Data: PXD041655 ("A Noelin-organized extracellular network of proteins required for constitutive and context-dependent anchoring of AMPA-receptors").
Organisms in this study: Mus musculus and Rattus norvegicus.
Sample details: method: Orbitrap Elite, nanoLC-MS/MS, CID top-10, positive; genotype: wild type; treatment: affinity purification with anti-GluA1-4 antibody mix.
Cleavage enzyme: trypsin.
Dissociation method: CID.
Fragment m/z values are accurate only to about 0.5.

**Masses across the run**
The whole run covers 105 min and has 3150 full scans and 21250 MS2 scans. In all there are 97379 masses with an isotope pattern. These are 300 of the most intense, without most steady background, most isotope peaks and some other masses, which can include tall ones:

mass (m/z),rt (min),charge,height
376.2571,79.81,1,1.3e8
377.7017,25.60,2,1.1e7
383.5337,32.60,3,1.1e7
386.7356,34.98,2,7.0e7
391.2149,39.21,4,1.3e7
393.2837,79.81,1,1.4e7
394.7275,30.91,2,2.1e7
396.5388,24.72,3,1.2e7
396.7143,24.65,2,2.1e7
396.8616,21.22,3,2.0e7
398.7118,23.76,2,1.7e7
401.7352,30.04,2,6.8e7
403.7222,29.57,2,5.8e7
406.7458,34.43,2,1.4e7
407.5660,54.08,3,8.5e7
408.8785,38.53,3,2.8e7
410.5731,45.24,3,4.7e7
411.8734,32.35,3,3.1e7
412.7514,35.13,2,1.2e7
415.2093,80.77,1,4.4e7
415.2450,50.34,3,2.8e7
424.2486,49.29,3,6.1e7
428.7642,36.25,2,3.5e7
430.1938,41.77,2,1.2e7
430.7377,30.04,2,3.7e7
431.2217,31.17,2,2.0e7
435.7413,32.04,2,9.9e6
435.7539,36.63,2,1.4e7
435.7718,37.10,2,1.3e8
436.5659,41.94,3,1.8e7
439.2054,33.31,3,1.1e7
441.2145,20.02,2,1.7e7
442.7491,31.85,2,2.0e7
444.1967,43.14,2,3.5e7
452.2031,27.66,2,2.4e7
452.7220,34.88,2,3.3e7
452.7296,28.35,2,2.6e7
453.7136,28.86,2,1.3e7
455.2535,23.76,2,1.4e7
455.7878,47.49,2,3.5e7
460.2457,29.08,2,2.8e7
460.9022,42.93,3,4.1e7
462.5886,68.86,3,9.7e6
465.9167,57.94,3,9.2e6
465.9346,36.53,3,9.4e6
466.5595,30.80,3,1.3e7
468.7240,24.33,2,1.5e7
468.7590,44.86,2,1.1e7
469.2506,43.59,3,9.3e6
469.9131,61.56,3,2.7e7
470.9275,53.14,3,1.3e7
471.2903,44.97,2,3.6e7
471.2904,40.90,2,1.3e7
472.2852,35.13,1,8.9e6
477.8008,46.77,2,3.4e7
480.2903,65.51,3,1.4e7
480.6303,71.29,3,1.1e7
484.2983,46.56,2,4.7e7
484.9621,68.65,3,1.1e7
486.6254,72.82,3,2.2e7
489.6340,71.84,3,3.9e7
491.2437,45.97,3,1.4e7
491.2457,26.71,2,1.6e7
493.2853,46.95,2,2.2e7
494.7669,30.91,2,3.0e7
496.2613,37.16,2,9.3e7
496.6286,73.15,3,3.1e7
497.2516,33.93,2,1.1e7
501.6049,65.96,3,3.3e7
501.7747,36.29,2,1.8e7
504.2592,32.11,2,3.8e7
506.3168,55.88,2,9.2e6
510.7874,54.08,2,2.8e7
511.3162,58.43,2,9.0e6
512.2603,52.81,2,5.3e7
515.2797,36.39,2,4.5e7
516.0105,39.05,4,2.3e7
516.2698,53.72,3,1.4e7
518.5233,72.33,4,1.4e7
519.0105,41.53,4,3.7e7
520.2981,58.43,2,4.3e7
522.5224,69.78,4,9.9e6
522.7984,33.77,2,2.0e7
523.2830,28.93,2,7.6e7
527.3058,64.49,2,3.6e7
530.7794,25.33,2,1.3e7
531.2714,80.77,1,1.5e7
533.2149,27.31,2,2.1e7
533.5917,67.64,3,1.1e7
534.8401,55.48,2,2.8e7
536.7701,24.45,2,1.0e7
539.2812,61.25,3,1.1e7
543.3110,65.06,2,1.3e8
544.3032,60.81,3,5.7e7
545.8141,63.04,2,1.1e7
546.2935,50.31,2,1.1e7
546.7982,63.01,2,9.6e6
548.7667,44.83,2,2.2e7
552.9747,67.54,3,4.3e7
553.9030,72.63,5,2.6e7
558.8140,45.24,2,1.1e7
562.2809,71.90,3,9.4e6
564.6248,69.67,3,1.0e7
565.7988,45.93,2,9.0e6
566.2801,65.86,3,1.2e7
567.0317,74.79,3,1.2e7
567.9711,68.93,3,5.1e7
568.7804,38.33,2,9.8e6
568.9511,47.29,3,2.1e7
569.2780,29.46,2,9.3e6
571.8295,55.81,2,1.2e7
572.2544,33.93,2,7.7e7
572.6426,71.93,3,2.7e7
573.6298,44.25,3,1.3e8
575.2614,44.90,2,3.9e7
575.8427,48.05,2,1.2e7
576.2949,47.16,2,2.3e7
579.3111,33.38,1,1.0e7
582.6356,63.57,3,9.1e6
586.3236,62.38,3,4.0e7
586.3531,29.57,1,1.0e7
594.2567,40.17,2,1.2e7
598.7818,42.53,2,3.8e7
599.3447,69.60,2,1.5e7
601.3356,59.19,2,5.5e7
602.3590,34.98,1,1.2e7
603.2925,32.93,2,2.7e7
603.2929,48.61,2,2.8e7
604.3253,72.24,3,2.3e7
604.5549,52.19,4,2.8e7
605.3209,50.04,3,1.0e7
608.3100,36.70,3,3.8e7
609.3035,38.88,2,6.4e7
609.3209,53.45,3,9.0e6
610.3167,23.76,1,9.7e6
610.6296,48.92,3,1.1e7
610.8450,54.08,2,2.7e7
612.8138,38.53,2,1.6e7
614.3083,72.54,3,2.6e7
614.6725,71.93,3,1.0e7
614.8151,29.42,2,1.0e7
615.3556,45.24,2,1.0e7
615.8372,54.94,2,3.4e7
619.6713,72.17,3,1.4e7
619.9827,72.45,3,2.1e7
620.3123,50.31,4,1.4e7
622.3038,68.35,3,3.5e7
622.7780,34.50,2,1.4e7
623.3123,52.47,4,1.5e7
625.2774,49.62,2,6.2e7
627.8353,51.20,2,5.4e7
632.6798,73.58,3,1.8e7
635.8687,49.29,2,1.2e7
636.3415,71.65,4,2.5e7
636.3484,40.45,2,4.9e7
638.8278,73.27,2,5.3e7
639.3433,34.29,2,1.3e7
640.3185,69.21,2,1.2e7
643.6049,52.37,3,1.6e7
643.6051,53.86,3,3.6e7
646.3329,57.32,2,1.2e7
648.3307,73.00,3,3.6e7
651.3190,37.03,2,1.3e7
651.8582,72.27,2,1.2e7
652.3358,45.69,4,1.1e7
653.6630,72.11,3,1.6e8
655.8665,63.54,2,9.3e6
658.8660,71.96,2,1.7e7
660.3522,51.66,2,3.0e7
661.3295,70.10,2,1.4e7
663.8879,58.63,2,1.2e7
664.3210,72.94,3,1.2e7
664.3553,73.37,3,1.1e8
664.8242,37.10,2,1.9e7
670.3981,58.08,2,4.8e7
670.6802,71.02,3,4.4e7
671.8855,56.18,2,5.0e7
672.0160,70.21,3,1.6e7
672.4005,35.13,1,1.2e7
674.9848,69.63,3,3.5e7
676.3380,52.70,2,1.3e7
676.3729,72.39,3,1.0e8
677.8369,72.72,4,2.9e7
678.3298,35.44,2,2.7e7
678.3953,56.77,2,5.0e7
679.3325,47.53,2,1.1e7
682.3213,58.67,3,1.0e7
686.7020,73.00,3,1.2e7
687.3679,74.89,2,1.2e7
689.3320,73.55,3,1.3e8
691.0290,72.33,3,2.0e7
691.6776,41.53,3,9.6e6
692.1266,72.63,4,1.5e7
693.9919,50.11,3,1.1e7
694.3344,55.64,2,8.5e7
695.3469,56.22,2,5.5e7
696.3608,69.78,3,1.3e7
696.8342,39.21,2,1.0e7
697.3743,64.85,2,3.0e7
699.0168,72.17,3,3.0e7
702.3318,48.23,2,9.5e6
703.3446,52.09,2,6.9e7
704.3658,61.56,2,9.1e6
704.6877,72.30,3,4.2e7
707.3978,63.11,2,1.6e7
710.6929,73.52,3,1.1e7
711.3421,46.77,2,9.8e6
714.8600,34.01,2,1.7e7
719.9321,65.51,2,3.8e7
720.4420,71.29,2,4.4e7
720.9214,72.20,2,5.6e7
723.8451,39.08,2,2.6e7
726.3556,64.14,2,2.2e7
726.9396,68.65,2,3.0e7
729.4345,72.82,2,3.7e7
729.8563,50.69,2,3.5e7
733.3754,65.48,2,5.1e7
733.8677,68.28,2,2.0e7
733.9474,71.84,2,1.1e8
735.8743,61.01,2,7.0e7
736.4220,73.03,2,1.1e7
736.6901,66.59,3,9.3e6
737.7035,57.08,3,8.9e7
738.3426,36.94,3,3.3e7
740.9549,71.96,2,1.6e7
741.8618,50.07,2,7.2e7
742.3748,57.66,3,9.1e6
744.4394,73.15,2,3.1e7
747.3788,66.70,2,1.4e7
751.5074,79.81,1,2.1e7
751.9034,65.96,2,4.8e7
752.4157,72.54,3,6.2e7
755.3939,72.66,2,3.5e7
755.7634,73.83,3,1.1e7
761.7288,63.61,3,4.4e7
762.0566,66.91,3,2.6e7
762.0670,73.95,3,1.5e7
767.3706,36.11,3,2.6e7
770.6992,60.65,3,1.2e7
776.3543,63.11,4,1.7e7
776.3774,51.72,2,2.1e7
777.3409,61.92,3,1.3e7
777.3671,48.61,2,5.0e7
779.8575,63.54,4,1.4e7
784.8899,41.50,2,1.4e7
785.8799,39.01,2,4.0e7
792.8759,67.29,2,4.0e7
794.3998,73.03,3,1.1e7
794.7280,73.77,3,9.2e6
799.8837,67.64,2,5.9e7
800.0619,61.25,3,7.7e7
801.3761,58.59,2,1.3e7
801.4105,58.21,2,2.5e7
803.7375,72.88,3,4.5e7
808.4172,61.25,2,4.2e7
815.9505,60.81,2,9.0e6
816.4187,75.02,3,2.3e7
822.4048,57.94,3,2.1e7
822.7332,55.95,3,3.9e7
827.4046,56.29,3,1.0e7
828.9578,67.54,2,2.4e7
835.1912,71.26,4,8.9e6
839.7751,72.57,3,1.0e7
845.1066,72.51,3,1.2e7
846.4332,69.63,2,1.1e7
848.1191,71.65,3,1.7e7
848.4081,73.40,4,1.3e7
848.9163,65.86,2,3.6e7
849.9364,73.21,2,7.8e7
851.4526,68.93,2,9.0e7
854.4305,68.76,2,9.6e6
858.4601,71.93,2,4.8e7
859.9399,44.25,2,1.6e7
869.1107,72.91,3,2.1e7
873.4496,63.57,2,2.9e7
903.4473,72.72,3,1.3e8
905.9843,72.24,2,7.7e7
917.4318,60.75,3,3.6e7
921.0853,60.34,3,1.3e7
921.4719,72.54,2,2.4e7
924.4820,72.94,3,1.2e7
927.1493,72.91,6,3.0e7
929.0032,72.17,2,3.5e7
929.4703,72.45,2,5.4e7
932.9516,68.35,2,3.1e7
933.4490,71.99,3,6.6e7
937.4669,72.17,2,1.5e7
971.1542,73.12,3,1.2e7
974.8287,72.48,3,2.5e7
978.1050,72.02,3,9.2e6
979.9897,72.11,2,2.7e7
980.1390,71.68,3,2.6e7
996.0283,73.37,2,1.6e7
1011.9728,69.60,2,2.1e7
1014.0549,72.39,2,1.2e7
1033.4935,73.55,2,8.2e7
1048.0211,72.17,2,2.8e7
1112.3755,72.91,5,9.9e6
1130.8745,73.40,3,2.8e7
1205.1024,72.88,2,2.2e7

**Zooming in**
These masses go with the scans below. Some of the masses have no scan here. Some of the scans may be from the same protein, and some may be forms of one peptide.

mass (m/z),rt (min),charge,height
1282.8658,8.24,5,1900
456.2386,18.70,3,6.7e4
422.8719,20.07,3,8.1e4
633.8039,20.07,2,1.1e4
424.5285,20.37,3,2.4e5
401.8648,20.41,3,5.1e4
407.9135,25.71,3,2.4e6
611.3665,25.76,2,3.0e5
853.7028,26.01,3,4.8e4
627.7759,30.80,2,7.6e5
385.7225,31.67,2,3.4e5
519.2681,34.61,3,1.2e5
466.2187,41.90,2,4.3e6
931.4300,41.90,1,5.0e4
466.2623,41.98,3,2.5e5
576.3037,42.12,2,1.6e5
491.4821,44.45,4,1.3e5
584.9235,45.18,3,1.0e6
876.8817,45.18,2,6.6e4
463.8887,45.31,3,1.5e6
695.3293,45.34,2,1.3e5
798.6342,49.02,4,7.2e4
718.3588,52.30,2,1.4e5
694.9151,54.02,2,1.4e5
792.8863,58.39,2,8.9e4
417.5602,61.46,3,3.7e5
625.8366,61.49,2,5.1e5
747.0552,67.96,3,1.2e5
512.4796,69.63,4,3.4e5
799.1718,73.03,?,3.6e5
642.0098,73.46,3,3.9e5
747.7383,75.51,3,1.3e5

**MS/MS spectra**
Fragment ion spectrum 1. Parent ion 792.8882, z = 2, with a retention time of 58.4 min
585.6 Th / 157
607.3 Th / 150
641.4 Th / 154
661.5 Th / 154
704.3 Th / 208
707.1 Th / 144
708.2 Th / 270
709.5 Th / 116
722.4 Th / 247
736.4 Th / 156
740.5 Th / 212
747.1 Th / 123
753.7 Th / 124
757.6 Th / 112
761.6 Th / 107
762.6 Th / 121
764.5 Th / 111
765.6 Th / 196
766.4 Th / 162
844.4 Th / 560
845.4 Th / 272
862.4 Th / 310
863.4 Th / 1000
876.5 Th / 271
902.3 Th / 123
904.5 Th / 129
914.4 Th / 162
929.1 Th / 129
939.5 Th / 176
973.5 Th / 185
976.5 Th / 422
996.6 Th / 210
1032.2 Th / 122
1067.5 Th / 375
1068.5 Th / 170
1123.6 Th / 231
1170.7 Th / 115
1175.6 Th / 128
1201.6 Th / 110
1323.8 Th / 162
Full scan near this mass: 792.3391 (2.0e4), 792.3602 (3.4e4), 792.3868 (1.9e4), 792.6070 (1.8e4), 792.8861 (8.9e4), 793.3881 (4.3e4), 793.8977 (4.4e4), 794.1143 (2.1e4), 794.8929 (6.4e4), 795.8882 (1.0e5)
Top hit: TC[Carbamidomethyl]SLFLPNYVQDK
Match confidence: good
Other contenders: none
Explained peaks: 704.3: b6-H2O | 722.4: b6 | 766.4: y6 | 863.4: y7 | 976.5: y8 | 1123.6: y9 | 1323.8: y11

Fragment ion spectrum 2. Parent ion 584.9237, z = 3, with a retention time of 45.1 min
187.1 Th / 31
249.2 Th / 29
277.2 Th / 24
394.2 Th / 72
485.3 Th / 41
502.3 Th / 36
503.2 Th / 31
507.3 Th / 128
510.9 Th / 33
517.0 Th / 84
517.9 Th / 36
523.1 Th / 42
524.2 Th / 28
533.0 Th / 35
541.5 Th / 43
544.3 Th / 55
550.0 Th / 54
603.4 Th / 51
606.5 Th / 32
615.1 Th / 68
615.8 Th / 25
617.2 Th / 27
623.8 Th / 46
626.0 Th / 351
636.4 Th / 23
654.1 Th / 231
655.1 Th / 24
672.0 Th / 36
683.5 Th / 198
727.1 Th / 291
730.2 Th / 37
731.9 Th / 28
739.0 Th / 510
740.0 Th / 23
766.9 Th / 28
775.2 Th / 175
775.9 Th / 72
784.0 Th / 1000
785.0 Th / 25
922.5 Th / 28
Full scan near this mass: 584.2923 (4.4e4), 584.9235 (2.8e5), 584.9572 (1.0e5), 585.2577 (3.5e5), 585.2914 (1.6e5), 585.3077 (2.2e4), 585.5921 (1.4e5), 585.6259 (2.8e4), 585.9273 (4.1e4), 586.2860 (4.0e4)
Top hit: GENSDYRYNFLSC[Carbamidomethyl]K
Match confidence: firm
Other contenders: none
Explained peaks: 187.1: b2 | 394.2: y3 | 507.3: y4 | 517.0: y12-H2O 3+ | 544.3: y8 2+ | 623.8: b10 2+ | 626.0: y9 2+ | 654.1: y5 | 655.1: y5 iso1 | 683.5: y10 2+ | 727.1: y11 2+ | 775.2: y12-H2O 2+ or y12-NH3 2+ | 784.0: y12 2+

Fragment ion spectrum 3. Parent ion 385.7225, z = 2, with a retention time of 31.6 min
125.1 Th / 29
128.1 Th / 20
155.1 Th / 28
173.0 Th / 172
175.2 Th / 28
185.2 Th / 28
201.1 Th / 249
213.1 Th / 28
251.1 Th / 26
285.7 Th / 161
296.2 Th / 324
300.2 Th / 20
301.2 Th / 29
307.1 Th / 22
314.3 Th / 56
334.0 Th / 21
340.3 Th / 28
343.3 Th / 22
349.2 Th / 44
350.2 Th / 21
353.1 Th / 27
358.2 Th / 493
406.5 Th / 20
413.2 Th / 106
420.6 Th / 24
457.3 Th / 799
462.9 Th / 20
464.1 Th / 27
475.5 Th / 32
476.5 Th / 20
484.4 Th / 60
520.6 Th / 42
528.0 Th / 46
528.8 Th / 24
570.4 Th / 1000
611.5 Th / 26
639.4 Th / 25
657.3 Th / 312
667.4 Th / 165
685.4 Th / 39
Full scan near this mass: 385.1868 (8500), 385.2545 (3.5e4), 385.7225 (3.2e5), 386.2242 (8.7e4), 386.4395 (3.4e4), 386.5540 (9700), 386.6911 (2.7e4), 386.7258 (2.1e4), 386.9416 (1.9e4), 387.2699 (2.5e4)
Top hit: LEAVNPK
Match confidence: tentative
Other contenders: none
Explained peaks: 296.2: b3-H2O | 314.3: b3 | 358.2: y3 | 413.2: b4 | 457.3: y4 | 639.4: y6-H2O | 657.3: y6

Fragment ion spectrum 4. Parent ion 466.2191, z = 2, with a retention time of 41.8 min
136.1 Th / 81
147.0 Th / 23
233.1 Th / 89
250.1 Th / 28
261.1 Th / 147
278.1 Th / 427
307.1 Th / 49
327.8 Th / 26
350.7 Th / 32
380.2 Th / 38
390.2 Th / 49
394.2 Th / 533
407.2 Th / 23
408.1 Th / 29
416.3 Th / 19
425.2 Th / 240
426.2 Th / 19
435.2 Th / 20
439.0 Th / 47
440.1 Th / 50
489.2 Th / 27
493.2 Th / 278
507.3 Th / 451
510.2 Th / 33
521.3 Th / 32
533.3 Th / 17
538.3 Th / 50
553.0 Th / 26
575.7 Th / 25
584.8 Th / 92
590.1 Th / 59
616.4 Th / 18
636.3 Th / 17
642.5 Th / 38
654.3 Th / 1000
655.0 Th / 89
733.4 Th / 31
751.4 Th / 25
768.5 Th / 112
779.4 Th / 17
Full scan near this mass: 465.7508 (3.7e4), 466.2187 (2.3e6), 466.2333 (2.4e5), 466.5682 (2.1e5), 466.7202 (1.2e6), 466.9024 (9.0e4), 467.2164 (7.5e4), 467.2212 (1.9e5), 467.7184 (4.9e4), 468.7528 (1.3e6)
Compared with scan 2, the neutral mass is about 821.33 Da lighter. Recurring here: that scan's y3, y4 and y5.
Top hit: YNFLSC[Carbamidomethyl]K
Match confidence: firm
Other contenders: none
Explained peaks: 147.0: y1 | 250.1: a2 | 261.1: b2-NH3 | 278.1: b2 | 307.1: y2 | 327.8: y5 2+ | 394.2: y3 | 407.2: b3-H2O | 408.1: b3-NH3 | 425.2: b3 | 426.2: b3 iso1 | 489.2: y4-H2O | 507.3: y4 | 521.3: b4-NH3 | 538.3: b4 | 636.3: y5-H2O | 654.3: y5 | 751.4: y6-NH3 | 768.5: y6

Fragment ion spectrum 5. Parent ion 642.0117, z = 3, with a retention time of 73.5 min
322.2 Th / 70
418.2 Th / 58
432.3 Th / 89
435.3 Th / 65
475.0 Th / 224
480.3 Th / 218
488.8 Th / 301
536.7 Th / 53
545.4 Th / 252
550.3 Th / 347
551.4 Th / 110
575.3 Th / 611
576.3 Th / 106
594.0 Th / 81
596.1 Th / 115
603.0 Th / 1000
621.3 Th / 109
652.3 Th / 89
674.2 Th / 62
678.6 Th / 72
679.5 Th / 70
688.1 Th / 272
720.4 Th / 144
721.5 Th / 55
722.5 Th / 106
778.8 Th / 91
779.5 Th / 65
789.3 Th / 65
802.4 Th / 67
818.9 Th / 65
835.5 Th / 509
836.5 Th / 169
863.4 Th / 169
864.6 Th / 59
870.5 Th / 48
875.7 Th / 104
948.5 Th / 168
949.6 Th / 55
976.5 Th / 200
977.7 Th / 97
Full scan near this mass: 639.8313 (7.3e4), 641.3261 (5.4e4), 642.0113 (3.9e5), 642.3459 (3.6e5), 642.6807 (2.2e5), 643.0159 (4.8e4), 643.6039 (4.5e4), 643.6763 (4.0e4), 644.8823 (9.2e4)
Top hit: LGQHIENALLDVAS[Formyl]LFR
Match confidence: good
Other contenders: none
Explained peaks: 322.2: y2 | 432.3: b8 2+ | 435.3: y3 | 475.0: y8 2+ | 488.8: b9 2+ | 545.4: b10 2+ | 550.3: y4 | 551.4: y4 iso1 | 594.0: b11-H2O 2+ | 603.0: b11 2+ | 621.3: y5 | 652.3: b12 2+ | 688.1: b13 2+ | 720.4: y6 | 721.5: y6 iso1 | 802.4: b15 2+ | 835.5: y7 | 836.5: y7 iso1 | 863.4: b8 | 864.6: b8 iso1 | 875.7: b16 2+ | 948.5: y8 | 949.6: y8 iso1 | 976.5: b9 | 977.7: b9 iso1

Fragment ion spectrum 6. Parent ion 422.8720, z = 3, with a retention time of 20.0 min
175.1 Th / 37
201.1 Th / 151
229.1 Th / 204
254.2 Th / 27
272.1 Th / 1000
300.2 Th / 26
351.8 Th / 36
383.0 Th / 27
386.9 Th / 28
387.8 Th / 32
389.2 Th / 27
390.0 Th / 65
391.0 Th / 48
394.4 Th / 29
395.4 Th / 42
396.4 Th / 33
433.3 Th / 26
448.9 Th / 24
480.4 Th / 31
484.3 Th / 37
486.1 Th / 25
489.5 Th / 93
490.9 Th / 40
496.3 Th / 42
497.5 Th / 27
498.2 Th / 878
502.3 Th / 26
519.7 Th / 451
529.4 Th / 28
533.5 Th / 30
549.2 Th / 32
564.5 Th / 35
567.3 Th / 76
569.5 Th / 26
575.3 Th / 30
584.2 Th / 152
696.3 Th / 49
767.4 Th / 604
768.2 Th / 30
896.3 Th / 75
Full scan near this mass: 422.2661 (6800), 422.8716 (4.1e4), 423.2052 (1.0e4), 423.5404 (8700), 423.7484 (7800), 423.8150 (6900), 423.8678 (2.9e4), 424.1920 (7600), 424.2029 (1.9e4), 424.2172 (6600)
Top hit: VEAENTHVDPR
Match confidence: firm
Other contenders: none
Explained peaks: 175.1: y1 | 201.1: a2 | 229.1: b2 | 254.2: y2-H2O | 272.1: y2 or a3 | 300.2: b3 | 484.3: y8 2+ | 486.1: y4 | 489.5: b9-H2O 2+ | 498.2: b9 2+ | 519.7: y9 2+ | 584.2: y10 2+

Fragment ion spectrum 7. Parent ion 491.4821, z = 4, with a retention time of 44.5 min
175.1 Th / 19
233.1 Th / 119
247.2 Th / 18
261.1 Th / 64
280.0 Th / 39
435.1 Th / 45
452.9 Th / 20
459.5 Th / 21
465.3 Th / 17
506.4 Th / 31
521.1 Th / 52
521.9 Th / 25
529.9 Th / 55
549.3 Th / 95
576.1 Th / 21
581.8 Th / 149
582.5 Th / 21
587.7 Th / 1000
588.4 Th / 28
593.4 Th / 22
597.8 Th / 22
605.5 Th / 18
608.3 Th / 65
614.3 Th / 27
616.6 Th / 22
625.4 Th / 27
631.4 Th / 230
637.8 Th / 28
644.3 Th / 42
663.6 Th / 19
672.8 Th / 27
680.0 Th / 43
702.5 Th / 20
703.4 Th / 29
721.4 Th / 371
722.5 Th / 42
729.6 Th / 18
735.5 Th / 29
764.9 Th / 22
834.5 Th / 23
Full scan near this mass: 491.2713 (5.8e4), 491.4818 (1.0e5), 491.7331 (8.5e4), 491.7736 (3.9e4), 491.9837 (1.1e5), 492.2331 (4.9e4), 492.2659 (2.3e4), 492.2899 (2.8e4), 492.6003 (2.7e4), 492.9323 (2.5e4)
Top hit: AMDNKETDQHC[Propionamide]LALFR
Match confidence: tentative
Other contenders: none
Explained peaks: 506.4: y4 | 529.9: y8 2+ | 549.3: y13 3+ | 581.8: y14-H2O 3+ | 587.7: y9 2+ or y14 3+ | 631.4: y15 3+ | 637.8: y10 2+ | 672.8: b11 2+ | 764.9: b13 2+

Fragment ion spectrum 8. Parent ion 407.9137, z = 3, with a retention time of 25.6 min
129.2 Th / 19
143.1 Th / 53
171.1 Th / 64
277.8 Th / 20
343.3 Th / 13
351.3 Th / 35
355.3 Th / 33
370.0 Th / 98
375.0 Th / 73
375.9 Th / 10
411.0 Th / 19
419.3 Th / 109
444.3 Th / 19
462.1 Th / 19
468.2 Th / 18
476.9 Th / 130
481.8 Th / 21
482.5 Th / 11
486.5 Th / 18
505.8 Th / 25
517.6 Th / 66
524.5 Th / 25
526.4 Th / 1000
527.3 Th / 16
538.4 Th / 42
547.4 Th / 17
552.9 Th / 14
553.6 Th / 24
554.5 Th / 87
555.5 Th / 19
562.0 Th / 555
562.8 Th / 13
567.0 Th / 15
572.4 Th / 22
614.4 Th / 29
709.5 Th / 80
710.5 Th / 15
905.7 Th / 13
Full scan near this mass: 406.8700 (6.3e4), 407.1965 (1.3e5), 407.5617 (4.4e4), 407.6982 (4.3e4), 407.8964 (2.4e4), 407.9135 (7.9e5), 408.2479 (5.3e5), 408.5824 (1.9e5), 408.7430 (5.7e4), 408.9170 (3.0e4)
Top hit: VAVDKHQALLK
Match confidence: firm
Other contenders: none
Explained peaks: 143.1: a2 | 171.1: b2 | 351.3: y9 3+ | 375.0: y10 3+ | 419.3: y7 2+ | 476.9: y8 2+ | 481.8: b9 2+ | 517.6: y9-H2O 2+ | 526.4: y9 2+ | 538.4: b10 2+ | 562.0: y10 2+ | 572.4: y5 | 709.5: y6 | 710.5: y6 iso1

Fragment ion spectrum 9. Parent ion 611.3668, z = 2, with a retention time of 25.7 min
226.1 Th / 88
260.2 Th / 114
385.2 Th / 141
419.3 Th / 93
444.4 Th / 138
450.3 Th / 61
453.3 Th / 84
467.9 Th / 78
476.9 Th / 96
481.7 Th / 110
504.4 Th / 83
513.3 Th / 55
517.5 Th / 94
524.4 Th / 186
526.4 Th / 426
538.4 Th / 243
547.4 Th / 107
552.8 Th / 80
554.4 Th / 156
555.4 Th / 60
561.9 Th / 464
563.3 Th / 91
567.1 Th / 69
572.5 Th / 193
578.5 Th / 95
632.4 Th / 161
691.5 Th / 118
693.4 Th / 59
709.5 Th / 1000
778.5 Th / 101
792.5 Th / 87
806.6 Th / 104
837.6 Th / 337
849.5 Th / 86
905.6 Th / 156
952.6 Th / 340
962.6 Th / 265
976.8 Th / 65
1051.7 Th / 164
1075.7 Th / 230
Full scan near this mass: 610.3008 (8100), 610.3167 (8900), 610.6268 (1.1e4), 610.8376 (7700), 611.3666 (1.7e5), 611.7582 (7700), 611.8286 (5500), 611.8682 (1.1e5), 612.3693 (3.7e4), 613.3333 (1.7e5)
Same neutral mass as scan 8, at another charge and at about the same time. Recurring here: scan 8's b10 2+, y5, y6, y7 2+, y8 2+, y9 2+ and y10 2+.
Top hit: VAVDKHQALLK
Match confidence: firm
Other contenders: none
Explained peaks: 260.2: y2 | 385.2: b4 | 419.3: y7 2+ | 444.4: y4 | 467.9: y8-H2O 2+ | 476.9: y8 2+ | 513.3: b5 | 517.5: y9-H2O 2+ | 526.4: y9 2+ | 538.4: b10 2+ | 552.8: y10-H2O 2+ | 554.4: y5-H2O | 561.9: y10 2+ | 572.5: y5 | 632.4: b6-H2O | 709.5: y6 | 778.5: b7 | 837.6: y7 | 849.5: b8 | 952.6: y8 | 962.6: b9 | 1051.7: y9 | 1075.7: b10

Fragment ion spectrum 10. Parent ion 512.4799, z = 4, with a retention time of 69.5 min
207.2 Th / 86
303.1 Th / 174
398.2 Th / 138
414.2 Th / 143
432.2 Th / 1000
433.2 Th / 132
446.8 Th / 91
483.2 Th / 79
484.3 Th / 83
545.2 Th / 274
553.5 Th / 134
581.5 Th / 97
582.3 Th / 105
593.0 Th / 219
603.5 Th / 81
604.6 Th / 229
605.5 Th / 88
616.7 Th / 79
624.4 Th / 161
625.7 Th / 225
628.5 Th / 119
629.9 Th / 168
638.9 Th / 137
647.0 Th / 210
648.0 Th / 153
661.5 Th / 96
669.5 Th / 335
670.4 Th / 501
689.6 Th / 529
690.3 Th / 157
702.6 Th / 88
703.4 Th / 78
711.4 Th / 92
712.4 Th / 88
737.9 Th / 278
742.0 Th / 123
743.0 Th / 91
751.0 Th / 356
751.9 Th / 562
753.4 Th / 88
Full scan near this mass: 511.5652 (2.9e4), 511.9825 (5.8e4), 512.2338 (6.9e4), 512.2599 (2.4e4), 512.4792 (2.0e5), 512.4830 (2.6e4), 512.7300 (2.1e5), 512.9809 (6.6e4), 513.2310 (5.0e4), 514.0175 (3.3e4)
Top hit: TVVDEYRDPNM[Oxidation]NEAYSK
Match confidence: tentative
Other contenders: none
Explained peaks: 432.2: b7 2+ | 545.2: y13 3+ | 593.0: y10 2+ | 616.7: y15 3+ | 711.4: y6

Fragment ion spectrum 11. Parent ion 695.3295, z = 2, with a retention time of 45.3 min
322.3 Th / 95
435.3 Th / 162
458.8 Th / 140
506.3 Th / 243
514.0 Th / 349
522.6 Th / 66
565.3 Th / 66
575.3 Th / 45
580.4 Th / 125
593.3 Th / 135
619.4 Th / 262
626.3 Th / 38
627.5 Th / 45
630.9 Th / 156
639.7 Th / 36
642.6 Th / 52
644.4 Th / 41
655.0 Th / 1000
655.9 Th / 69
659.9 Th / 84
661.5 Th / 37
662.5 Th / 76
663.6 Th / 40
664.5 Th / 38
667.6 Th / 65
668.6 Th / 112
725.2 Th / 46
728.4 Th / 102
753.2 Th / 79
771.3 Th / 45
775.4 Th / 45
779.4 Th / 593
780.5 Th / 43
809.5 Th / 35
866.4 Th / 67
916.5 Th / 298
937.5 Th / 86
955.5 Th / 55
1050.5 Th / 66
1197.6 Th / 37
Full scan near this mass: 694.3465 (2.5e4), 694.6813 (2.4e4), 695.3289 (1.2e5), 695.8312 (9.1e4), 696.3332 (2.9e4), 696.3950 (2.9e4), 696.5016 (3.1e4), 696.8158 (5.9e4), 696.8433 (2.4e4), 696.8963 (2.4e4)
Top hit: ETDQHC[Carbamidomethyl]LALFR
Match confidence: firm
Other contenders: none
Explained peaks: 322.3: y2 | 435.3: y3 | 458.8: y7 2+ | 506.3: y4 | 580.4: y9 2+ | 593.3: b5-H2O | 619.4: y5 | 630.9: y10 2+ | 753.2: b6-H2O | 771.3: b6 | 779.4: y6 | 780.5: y6 iso1 | 866.4: b7-H2O | 916.5: y7 | 937.5: b8-H2O | 955.5: b8 | 1050.5: b9-H2O | 1197.6: b10-H2O

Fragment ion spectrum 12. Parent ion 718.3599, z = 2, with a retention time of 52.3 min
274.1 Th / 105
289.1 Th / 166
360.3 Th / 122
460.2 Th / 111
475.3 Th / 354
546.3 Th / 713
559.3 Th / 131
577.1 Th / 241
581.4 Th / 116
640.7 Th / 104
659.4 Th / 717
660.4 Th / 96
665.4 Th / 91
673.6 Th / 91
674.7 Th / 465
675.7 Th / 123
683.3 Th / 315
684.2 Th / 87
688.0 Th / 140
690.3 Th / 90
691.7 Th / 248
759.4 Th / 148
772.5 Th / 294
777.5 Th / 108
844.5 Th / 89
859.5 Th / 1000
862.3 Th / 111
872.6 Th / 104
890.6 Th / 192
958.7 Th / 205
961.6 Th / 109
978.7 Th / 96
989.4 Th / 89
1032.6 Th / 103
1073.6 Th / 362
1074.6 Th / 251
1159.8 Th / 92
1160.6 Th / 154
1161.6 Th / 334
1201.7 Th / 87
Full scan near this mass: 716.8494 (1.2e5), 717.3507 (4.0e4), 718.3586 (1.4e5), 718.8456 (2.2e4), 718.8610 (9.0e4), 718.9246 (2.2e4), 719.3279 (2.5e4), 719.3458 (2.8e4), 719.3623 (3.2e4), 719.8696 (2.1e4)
Top hit: FSGADVSILAADNR
Match confidence: firm
Other contenders: none
Explained peaks: 274.1: b3-H2O | 289.1: y2 | 460.2: b5-H2O | 475.3: y4 | 546.3: y5 | 559.3: b6-H2O | 659.4: y6 | 660.4: y6 iso1 | 759.4: b8-H2O | 772.5: y7 | 777.5: b8 | 859.5: y8 | 872.6: b9-H2O | 890.6: b9 | 958.7: y9 | 961.6: b10 | 1032.6: b11 | 1073.6: y10 | 1074.6: y10 iso1 | 1201.7: y12

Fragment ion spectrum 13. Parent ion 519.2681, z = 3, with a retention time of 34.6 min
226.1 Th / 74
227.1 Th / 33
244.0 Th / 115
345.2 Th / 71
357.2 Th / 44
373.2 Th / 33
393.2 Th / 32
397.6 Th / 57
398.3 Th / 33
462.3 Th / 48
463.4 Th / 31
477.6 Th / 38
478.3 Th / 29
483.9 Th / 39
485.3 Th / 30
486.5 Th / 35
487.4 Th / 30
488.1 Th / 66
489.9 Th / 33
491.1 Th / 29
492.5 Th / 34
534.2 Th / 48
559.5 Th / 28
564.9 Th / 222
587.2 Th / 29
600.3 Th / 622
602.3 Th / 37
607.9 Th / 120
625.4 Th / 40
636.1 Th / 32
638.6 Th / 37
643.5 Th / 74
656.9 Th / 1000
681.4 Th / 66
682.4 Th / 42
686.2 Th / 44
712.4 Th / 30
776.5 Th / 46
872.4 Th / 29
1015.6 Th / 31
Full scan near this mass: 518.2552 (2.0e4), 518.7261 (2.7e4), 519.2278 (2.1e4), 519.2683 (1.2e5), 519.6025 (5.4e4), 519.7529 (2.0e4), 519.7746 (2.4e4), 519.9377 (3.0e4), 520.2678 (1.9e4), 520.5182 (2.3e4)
Top hit: DQLALPSESNEKPK
Match confidence: good
Other contenders: none
Explained peaks: 244.0: b2 or y2 | 357.2: b3 | 564.9: y10 2+ | 600.3: y11 2+ | 656.9: y12 2+ or b12 2+ | 1015.6: y9

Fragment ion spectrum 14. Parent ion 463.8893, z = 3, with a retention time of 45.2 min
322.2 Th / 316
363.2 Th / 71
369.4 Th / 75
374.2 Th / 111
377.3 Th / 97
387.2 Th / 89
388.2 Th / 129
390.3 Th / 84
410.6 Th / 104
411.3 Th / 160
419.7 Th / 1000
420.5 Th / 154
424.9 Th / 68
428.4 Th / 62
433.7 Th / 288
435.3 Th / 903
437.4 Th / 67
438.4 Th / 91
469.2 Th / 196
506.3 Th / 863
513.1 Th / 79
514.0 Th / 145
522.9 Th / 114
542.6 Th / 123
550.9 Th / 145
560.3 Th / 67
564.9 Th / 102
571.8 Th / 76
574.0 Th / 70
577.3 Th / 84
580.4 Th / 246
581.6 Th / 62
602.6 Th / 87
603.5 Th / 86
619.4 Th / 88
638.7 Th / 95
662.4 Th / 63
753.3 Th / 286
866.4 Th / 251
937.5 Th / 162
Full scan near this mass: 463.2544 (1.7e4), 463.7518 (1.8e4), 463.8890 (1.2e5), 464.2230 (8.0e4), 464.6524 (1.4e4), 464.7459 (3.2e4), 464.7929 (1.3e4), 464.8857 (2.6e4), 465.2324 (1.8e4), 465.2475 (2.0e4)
Same neutral mass as scan 11, in a different charge state and at about the same time. The peaks in common include scan 11's y2, y3, y4, y5 and y9 2+.
Top hit: ETDQHC[Carbamidomethyl]LALFR
Match confidence: firm
Other contenders: none
Explained peaks: 322.2: y2 | 377.3: b6-H2O 2+ | 390.3: y6 2+ | 433.7: b7-H2O 2+ | 435.3: y3 | 469.2: b8-H2O 2+ | 506.3: y4 | 522.9: y8 2+ | 580.4: y9 2+ | 619.4: y5 | 753.3: b6-H2O | 866.4: b7-H2O

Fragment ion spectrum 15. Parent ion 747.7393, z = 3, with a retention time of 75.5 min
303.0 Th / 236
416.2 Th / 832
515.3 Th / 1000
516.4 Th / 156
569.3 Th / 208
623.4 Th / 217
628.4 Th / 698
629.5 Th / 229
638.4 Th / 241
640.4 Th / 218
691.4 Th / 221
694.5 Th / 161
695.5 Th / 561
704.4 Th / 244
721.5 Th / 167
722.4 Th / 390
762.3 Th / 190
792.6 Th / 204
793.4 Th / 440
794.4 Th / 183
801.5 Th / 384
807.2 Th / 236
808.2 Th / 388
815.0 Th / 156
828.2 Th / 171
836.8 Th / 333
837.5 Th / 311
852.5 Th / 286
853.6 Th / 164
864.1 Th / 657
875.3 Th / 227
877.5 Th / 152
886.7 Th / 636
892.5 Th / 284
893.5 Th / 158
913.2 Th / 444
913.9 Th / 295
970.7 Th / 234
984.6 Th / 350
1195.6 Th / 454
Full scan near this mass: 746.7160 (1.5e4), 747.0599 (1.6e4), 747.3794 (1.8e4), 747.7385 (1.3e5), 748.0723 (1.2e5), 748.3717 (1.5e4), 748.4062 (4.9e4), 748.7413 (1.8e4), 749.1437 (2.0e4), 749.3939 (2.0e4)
Top hit: ELNIVAVLNC[Carbamidomethyl]MNELLVLQR
Match confidence: firm
Other contenders: none
Explained peaks: 303.0: y2 | 416.2: y3 | 515.3: y4 | 516.4: y4 iso1 | 569.3: b5 | 623.4: b6-NH3 | 628.4: y5 | 638.4: y10 2+ | 640.4: b6 | 695.5: y11 2+ | 792.6: y13-H2O 2+ | 801.5: y13 2+ | 807.2: b14 2+ | 836.8: y14 2+ | 852.5: b8 | 853.6: b8 iso1 | 864.1: b15 2+ | 877.5: y15-H2O 2+ | 886.7: y15 2+ | 913.2: b16 2+ | 984.6: y8

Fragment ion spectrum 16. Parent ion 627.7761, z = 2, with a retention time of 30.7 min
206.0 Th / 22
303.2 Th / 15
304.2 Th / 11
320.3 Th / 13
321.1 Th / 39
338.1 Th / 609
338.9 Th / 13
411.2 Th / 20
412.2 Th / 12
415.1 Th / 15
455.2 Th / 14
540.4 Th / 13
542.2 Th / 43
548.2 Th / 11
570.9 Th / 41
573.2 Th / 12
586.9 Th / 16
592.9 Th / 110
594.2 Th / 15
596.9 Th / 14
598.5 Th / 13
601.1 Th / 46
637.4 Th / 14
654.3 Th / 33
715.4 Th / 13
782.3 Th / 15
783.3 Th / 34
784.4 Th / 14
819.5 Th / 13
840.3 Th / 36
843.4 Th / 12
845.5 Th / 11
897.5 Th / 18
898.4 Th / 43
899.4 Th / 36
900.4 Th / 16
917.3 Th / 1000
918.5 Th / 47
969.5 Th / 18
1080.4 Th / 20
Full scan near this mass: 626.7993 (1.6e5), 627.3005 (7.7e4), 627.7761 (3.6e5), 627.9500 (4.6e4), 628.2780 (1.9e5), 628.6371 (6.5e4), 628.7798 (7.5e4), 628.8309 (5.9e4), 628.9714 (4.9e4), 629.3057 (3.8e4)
Top hit: [Gln->pyro-Glu]-QFRGENSDYR
Match confidence: firm
Other contenders: none
Explained peaks: 321.1: y2-NH3 | 338.1: y2 | 654.3: y5 | 783.3: y6 | 840.3: y7 | 917.3: b8 | 918.5: b8 iso1 | 1080.4: b9

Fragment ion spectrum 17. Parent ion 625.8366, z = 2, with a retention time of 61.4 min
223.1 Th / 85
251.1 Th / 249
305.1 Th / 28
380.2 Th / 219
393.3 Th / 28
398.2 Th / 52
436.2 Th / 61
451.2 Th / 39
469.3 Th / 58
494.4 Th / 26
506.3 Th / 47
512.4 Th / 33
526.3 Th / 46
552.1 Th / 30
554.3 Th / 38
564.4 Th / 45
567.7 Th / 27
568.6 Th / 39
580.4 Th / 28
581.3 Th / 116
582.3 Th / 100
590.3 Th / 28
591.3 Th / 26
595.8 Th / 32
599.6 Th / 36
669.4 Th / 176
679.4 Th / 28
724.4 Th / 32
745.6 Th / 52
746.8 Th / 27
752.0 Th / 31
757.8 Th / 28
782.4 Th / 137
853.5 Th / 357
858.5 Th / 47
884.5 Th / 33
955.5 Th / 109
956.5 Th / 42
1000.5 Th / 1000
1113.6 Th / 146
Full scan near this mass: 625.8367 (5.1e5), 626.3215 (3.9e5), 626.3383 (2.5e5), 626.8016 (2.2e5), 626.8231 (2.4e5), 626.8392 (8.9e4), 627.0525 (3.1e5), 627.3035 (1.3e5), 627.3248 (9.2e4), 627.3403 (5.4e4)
Top hit: HLFALYIMSR
Match confidence: firm
Other contenders: none
Explained peaks: 223.1: a2 | 251.1: b2 | 380.2: b3-H2O | 393.3: y3 | 398.2: b3 | 451.2: b4-H2O | 469.3: b4 | 506.3: y4 | 564.4: b5-H2O | 669.4: y5 | 782.4: y6 | 853.5: y7 | 858.5: b7 | 1000.5: y8 | 1113.6: y9

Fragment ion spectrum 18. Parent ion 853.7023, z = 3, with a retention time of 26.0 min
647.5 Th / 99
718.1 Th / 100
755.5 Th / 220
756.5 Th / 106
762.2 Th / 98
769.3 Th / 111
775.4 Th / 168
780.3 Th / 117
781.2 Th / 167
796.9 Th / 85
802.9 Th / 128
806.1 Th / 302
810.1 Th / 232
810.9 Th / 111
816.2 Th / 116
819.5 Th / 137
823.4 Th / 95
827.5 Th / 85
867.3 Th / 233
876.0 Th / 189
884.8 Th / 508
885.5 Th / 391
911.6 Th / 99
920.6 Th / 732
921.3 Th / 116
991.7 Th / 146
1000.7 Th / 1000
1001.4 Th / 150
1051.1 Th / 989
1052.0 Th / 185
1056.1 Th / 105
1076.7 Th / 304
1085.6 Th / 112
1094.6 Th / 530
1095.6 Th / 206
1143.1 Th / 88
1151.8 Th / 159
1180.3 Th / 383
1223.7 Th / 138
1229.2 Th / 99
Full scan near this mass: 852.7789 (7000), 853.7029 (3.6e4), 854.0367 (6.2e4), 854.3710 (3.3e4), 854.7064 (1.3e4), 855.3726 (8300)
Top hit: LSGNSTC[Carbamidomethyl]ASATSETTSHSTC[Carbamidomethyl]GSVTR
Match confidence: firm
Other contenders: none
Explained peaks: 647.5: y12 2+ | 755.5: y14 2+ | 769.3: b16-H2O 2+ | 780.3: y7 | 806.1: y15 2+ | 816.2: y24 3+ | 867.3: y8 | 884.8: y17 2+ | 920.6: y18 2+ | 1000.7: y19 2+ | 1051.1: y20 2+ | 1094.6: y21 2+ | 1151.8: y22 2+ | 1180.3: y23 2+ | 1223.7: y24 2+

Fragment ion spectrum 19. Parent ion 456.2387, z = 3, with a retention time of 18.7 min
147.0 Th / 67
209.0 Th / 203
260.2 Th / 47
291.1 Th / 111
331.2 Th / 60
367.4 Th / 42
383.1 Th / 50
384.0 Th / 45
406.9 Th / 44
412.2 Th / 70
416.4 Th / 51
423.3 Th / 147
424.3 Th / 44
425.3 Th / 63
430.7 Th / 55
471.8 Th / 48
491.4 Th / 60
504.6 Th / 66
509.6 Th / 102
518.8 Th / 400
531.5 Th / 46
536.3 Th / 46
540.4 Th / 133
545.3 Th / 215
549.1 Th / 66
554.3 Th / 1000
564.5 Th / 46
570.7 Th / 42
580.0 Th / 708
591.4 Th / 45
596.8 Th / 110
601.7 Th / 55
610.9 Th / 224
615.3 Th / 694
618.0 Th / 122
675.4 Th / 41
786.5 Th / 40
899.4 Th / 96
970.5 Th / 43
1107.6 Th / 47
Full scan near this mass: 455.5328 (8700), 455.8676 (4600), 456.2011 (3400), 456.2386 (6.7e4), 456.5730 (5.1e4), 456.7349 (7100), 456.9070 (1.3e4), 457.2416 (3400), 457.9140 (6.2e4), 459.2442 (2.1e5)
Top hit: HASERPSAAEAIK
Match confidence: firm
Other contenders: none
Explained peaks: 147.0: y1 | 209.0: b2 | 260.2: y2 | 291.1: b5 2+ | 331.2: y3 | 383.1: b7 2+ | 425.3: b4 | 471.8: y9 2+ | 509.6: b10-H2O 2+ | 518.8: b10 2+ | 531.5: y5 | 536.3: y10 2+ | 545.3: b11-H2O 2+ | 554.3: b11 2+ | 580.0: y11 2+ | 601.7: b12-H2O 2+ | 610.9: b12 2+ | 615.3: y12 2+ | 786.5: y8 | 1107.6: b11

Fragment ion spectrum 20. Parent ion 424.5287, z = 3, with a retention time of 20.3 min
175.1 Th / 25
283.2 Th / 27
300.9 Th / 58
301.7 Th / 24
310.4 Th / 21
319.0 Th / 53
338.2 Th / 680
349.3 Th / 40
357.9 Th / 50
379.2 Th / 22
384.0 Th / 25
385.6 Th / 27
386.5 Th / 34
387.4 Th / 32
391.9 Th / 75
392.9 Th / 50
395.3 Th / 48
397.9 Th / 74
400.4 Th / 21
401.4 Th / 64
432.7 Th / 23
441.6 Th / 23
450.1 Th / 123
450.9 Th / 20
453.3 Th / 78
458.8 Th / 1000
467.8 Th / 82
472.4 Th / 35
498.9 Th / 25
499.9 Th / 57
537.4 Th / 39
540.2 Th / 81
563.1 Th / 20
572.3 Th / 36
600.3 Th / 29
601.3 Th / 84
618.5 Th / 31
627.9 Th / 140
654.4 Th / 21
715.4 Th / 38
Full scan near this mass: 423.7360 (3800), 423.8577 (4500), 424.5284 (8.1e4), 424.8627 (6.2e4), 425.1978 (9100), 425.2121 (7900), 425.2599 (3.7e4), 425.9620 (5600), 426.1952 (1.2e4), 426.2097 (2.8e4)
Top hit: QFRGENSDYR
Match confidence: firm
Other contenders: none
Explained peaks: 175.1: y1 | 338.2: y2 | 453.3: y3 | 458.8: b8-H2O 2+ | 467.8: b8 2+ | 498.9: y8 2+ | 540.2: y4 | 572.3: y9 2+ | 601.3: b5-NH3 | 618.5: b5 | 654.4: y5

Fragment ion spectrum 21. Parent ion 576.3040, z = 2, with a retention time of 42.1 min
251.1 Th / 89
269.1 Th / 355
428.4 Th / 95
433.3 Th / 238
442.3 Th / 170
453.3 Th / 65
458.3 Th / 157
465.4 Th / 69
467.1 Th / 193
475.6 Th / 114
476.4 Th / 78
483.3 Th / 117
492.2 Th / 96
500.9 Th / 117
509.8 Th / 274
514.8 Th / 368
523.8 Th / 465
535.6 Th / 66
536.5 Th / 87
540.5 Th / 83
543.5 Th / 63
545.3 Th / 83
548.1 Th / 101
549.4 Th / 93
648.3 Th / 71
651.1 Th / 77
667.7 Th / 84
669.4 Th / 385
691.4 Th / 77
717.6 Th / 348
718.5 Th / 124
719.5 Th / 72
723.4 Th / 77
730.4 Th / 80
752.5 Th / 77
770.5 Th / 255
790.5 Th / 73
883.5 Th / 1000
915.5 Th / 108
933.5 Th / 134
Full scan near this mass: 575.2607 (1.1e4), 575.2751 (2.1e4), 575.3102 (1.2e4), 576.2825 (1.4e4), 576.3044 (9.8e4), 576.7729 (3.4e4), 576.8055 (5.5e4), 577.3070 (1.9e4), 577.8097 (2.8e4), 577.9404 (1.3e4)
Top hit: unknown

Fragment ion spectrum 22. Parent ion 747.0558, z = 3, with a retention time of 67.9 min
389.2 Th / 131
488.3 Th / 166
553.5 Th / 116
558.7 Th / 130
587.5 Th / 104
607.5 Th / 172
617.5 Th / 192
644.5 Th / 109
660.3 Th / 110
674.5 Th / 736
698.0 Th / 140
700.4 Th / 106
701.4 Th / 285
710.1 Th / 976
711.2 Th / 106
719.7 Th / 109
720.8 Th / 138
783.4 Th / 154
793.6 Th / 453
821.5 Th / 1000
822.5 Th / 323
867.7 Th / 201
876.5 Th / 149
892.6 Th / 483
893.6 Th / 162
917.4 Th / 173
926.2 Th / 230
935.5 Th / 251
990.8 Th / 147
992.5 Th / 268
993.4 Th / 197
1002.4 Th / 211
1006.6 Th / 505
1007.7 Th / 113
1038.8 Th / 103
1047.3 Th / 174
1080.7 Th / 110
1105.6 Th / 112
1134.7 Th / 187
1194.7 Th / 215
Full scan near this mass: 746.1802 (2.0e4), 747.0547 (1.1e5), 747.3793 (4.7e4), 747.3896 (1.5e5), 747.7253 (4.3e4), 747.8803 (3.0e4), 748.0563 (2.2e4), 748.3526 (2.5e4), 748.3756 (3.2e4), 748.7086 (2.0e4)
Top hit: VHPEEETIGLQNAFSVVELK
Match confidence: firm
Other contenders: none
Explained peaks: 389.2: y3 | 488.3: y4 | 553.5: b10 2+ | 587.5: y5 | 617.5: b11 2+ | 674.5: y6 | 710.1: b13 2+ | 783.4: b14 2+ | 821.5: y7 | 867.7: b16-H2O 2+ | 876.5: b16 2+ | 892.6: y8 | 893.6: y8 iso1 | 926.2: b17 2+ | 935.5: b8 | 990.8: b18 2+ | 992.5: b9 | 993.4: b9 iso1 | 1002.4: y18 2+ | 1006.6: y9 | 1007.7: y9 iso1 | 1047.3: b19 2+ | 1105.6: b10 | 1134.7: y10

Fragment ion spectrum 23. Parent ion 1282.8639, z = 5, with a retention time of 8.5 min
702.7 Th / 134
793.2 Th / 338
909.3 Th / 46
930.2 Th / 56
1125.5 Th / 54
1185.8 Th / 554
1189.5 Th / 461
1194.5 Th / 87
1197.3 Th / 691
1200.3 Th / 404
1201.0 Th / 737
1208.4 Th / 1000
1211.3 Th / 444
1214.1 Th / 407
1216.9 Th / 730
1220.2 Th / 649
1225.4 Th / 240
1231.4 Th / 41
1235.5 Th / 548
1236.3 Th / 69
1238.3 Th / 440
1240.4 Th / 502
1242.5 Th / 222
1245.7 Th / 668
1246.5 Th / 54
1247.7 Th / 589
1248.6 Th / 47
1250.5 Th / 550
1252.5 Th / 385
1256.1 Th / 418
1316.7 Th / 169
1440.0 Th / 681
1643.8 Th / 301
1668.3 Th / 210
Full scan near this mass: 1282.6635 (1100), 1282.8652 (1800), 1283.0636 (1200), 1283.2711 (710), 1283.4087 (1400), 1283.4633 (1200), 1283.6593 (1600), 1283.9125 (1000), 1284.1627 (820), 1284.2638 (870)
Top hit: none found

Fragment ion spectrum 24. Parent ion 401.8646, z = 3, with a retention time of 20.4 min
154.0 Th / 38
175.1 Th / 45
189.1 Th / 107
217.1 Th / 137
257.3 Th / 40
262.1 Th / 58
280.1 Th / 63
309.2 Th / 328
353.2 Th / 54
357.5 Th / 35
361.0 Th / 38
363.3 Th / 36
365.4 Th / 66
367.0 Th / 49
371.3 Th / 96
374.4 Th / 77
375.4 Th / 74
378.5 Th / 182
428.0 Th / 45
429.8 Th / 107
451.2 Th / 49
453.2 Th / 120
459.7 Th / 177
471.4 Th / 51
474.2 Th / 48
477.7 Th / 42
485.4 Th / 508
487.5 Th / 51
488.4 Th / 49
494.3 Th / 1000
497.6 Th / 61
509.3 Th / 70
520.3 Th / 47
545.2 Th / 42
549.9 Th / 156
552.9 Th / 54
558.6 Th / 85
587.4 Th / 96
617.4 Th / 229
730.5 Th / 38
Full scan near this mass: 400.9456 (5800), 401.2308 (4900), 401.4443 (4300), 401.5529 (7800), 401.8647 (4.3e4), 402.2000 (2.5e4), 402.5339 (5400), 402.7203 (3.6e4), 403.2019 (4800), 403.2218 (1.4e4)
Top hit: SEEKIPEESR
Match confidence: firm
Other contenders: none
Explained peaks: 175.1: y1 | 189.1: a2 | 217.1: b2 | 262.1: y2 | 309.2: y5 2+ | 429.8: y7 2+ | 474.2: b4 | 485.4: y8-H2O 2+ | 494.3: y8 2+ | 520.3: y4 | 549.9: y9-H2O 2+ | 558.6: y9 2+ | 587.4: b5 | 617.4: y5 | 730.5: y6

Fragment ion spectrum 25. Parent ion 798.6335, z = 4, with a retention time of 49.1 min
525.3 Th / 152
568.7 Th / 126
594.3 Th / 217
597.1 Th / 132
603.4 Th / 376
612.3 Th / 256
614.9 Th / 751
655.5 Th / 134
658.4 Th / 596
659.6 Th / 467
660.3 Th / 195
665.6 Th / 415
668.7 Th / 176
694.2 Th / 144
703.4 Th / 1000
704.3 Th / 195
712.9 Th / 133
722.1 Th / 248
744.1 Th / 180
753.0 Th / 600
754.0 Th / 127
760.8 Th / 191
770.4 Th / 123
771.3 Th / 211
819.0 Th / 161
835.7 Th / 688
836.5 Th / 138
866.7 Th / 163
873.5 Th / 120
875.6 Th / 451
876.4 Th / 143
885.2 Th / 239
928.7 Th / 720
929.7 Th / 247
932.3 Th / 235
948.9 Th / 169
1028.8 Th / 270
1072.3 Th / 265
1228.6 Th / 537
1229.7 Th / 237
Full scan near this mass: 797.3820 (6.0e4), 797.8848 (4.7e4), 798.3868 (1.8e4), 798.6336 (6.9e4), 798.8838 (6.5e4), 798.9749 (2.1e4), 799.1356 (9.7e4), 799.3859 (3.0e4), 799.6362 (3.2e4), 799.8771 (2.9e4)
Top hit: [Gln->pyro-Glu]-QTHSC[Carbamidomethyl]VSEHSSISVLNITPEESKPSEVAR
Match confidence: good
Other contenders: none
Explained peaks: 525.3: b9 2+ | 568.7: b10 2+ | 597.1: b5 | 612.3: b11 2+ | 614.9: y11 2+ | 655.5: b18 3+ | 658.4: y6 | 665.6: y12 2+ | 668.7: b12 2+ | 722.1: y13 2+ | 753.0: b14-H2O 2+ | 835.7: y15 2+ | 873.5: y8 | 875.6: b16 2+ | 885.2: y16 2+ | 928.7: y17 2+ | 932.3: b17 2+ | 1028.8: y19 2+ | 1072.3: y20 2+ | 1228.6: y11 | 1229.7: y11 iso1

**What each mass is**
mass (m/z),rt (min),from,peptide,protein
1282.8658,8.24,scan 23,unknown,-
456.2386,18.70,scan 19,HASERPSAAEAIK,Kndc1
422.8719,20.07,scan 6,VEAENTHVDPR,Cdh10
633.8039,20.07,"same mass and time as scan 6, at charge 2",VEAENTHVDPR,Cdh10
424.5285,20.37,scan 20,QFRGENSDYR,Cpt1c
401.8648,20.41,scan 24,SEEKIPEESR,Kndc1
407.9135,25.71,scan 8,VAVDKHQALLK,Cpt1c
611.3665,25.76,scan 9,VAVDKHQALLK,Cpt1c
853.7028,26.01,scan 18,LSGNSTC[Carbamidomethyl]ASATSETTSHSTC[Carbamidomethyl]GSVTR,Tmem266
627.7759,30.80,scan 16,[Gln->pyro-Glu]-QFRGENSDYR,Cpt1c
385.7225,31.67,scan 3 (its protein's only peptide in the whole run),LEAVNPK (uncertain),"Sfmbt2, if the peptide is right (rests on one peptide)"
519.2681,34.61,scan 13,DQLALPSESNEKPK,Kndc1
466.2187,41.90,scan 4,YNFLSC[Carbamidomethyl]K,Cpt1c
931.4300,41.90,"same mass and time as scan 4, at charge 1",YNFLSC[Carbamidomethyl]K,Cpt1c
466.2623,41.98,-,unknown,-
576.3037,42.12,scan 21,unknown,-
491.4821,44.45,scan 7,AMDNKETDQHC[Propionamide]LALFR (uncertain),"Cpt1c, if the peptide is right"
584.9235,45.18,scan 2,GENSDYRYNFLSC[Carbamidomethyl]K,Cpt1c
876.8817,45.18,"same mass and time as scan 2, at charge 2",GENSDYRYNFLSC[Carbamidomethyl]K,Cpt1c
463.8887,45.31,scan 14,ETDQHC[Carbamidomethyl]LALFR,Cpt1c
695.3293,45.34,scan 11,ETDQHC[Carbamidomethyl]LALFR,Cpt1c
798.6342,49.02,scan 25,[Gln->pyro-Glu]-QTHSC[Carbamidomethyl]VSEHSSISVLNITPEESKPSEVAR,Ssx2ip
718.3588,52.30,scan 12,FSGADVSILAADNR,Kndc1
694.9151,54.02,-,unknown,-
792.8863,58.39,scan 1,TC[Carbamidomethyl]SLFLPNYVQDK,Kndc1
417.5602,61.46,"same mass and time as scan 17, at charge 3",HLFALYIMSR,Cpt1c
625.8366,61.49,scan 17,HLFALYIMSR,Cpt1c
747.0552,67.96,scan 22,VHPEEETIGLQNAFSVVELK,Kndc1
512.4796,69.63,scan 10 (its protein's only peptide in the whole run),TVVDEYRDPNM[Oxidation]NEAYSK (uncertain),"Lrrc37a, if the peptide is right (rests on one peptide)"
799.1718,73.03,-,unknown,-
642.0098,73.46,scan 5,LGQHIENALLDVAS[Formyl]LFR,Cpt1c
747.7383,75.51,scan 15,ELNIVAVLNC[Carbamidomethyl]MNELLVLQR,Ssx2ip

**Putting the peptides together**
- Scans 1, 12, 13, 19, 22 and 24: 6 peptides of Kinase non-catalytic C-lobe domain-containing protein 1 (Kndc1, Q0KK55). These scans cover residues 436-445, 578-590, 617-636, 703-716, 1513-1525 and 1702-1715 of its 1742 residues.
- Scans 2, 4, 5, 8, 9, 11, 14, 16, 17 and 20: 7 peptides of Palmitoyl thioesterase CPT1C (Cpt1c, Q8BGD5). These scans cover residues 619-640, 651-660, 745-761 and 769-785 of its 798 residues. Scan 7 may belong here too.
- Scans 15 and 25: 2 peptides of Afadin- and alpha-actinin-binding protein (Ssx2ip, Q8VC66). These scans cover residues 93-111 and 549-577 of its 615 residues.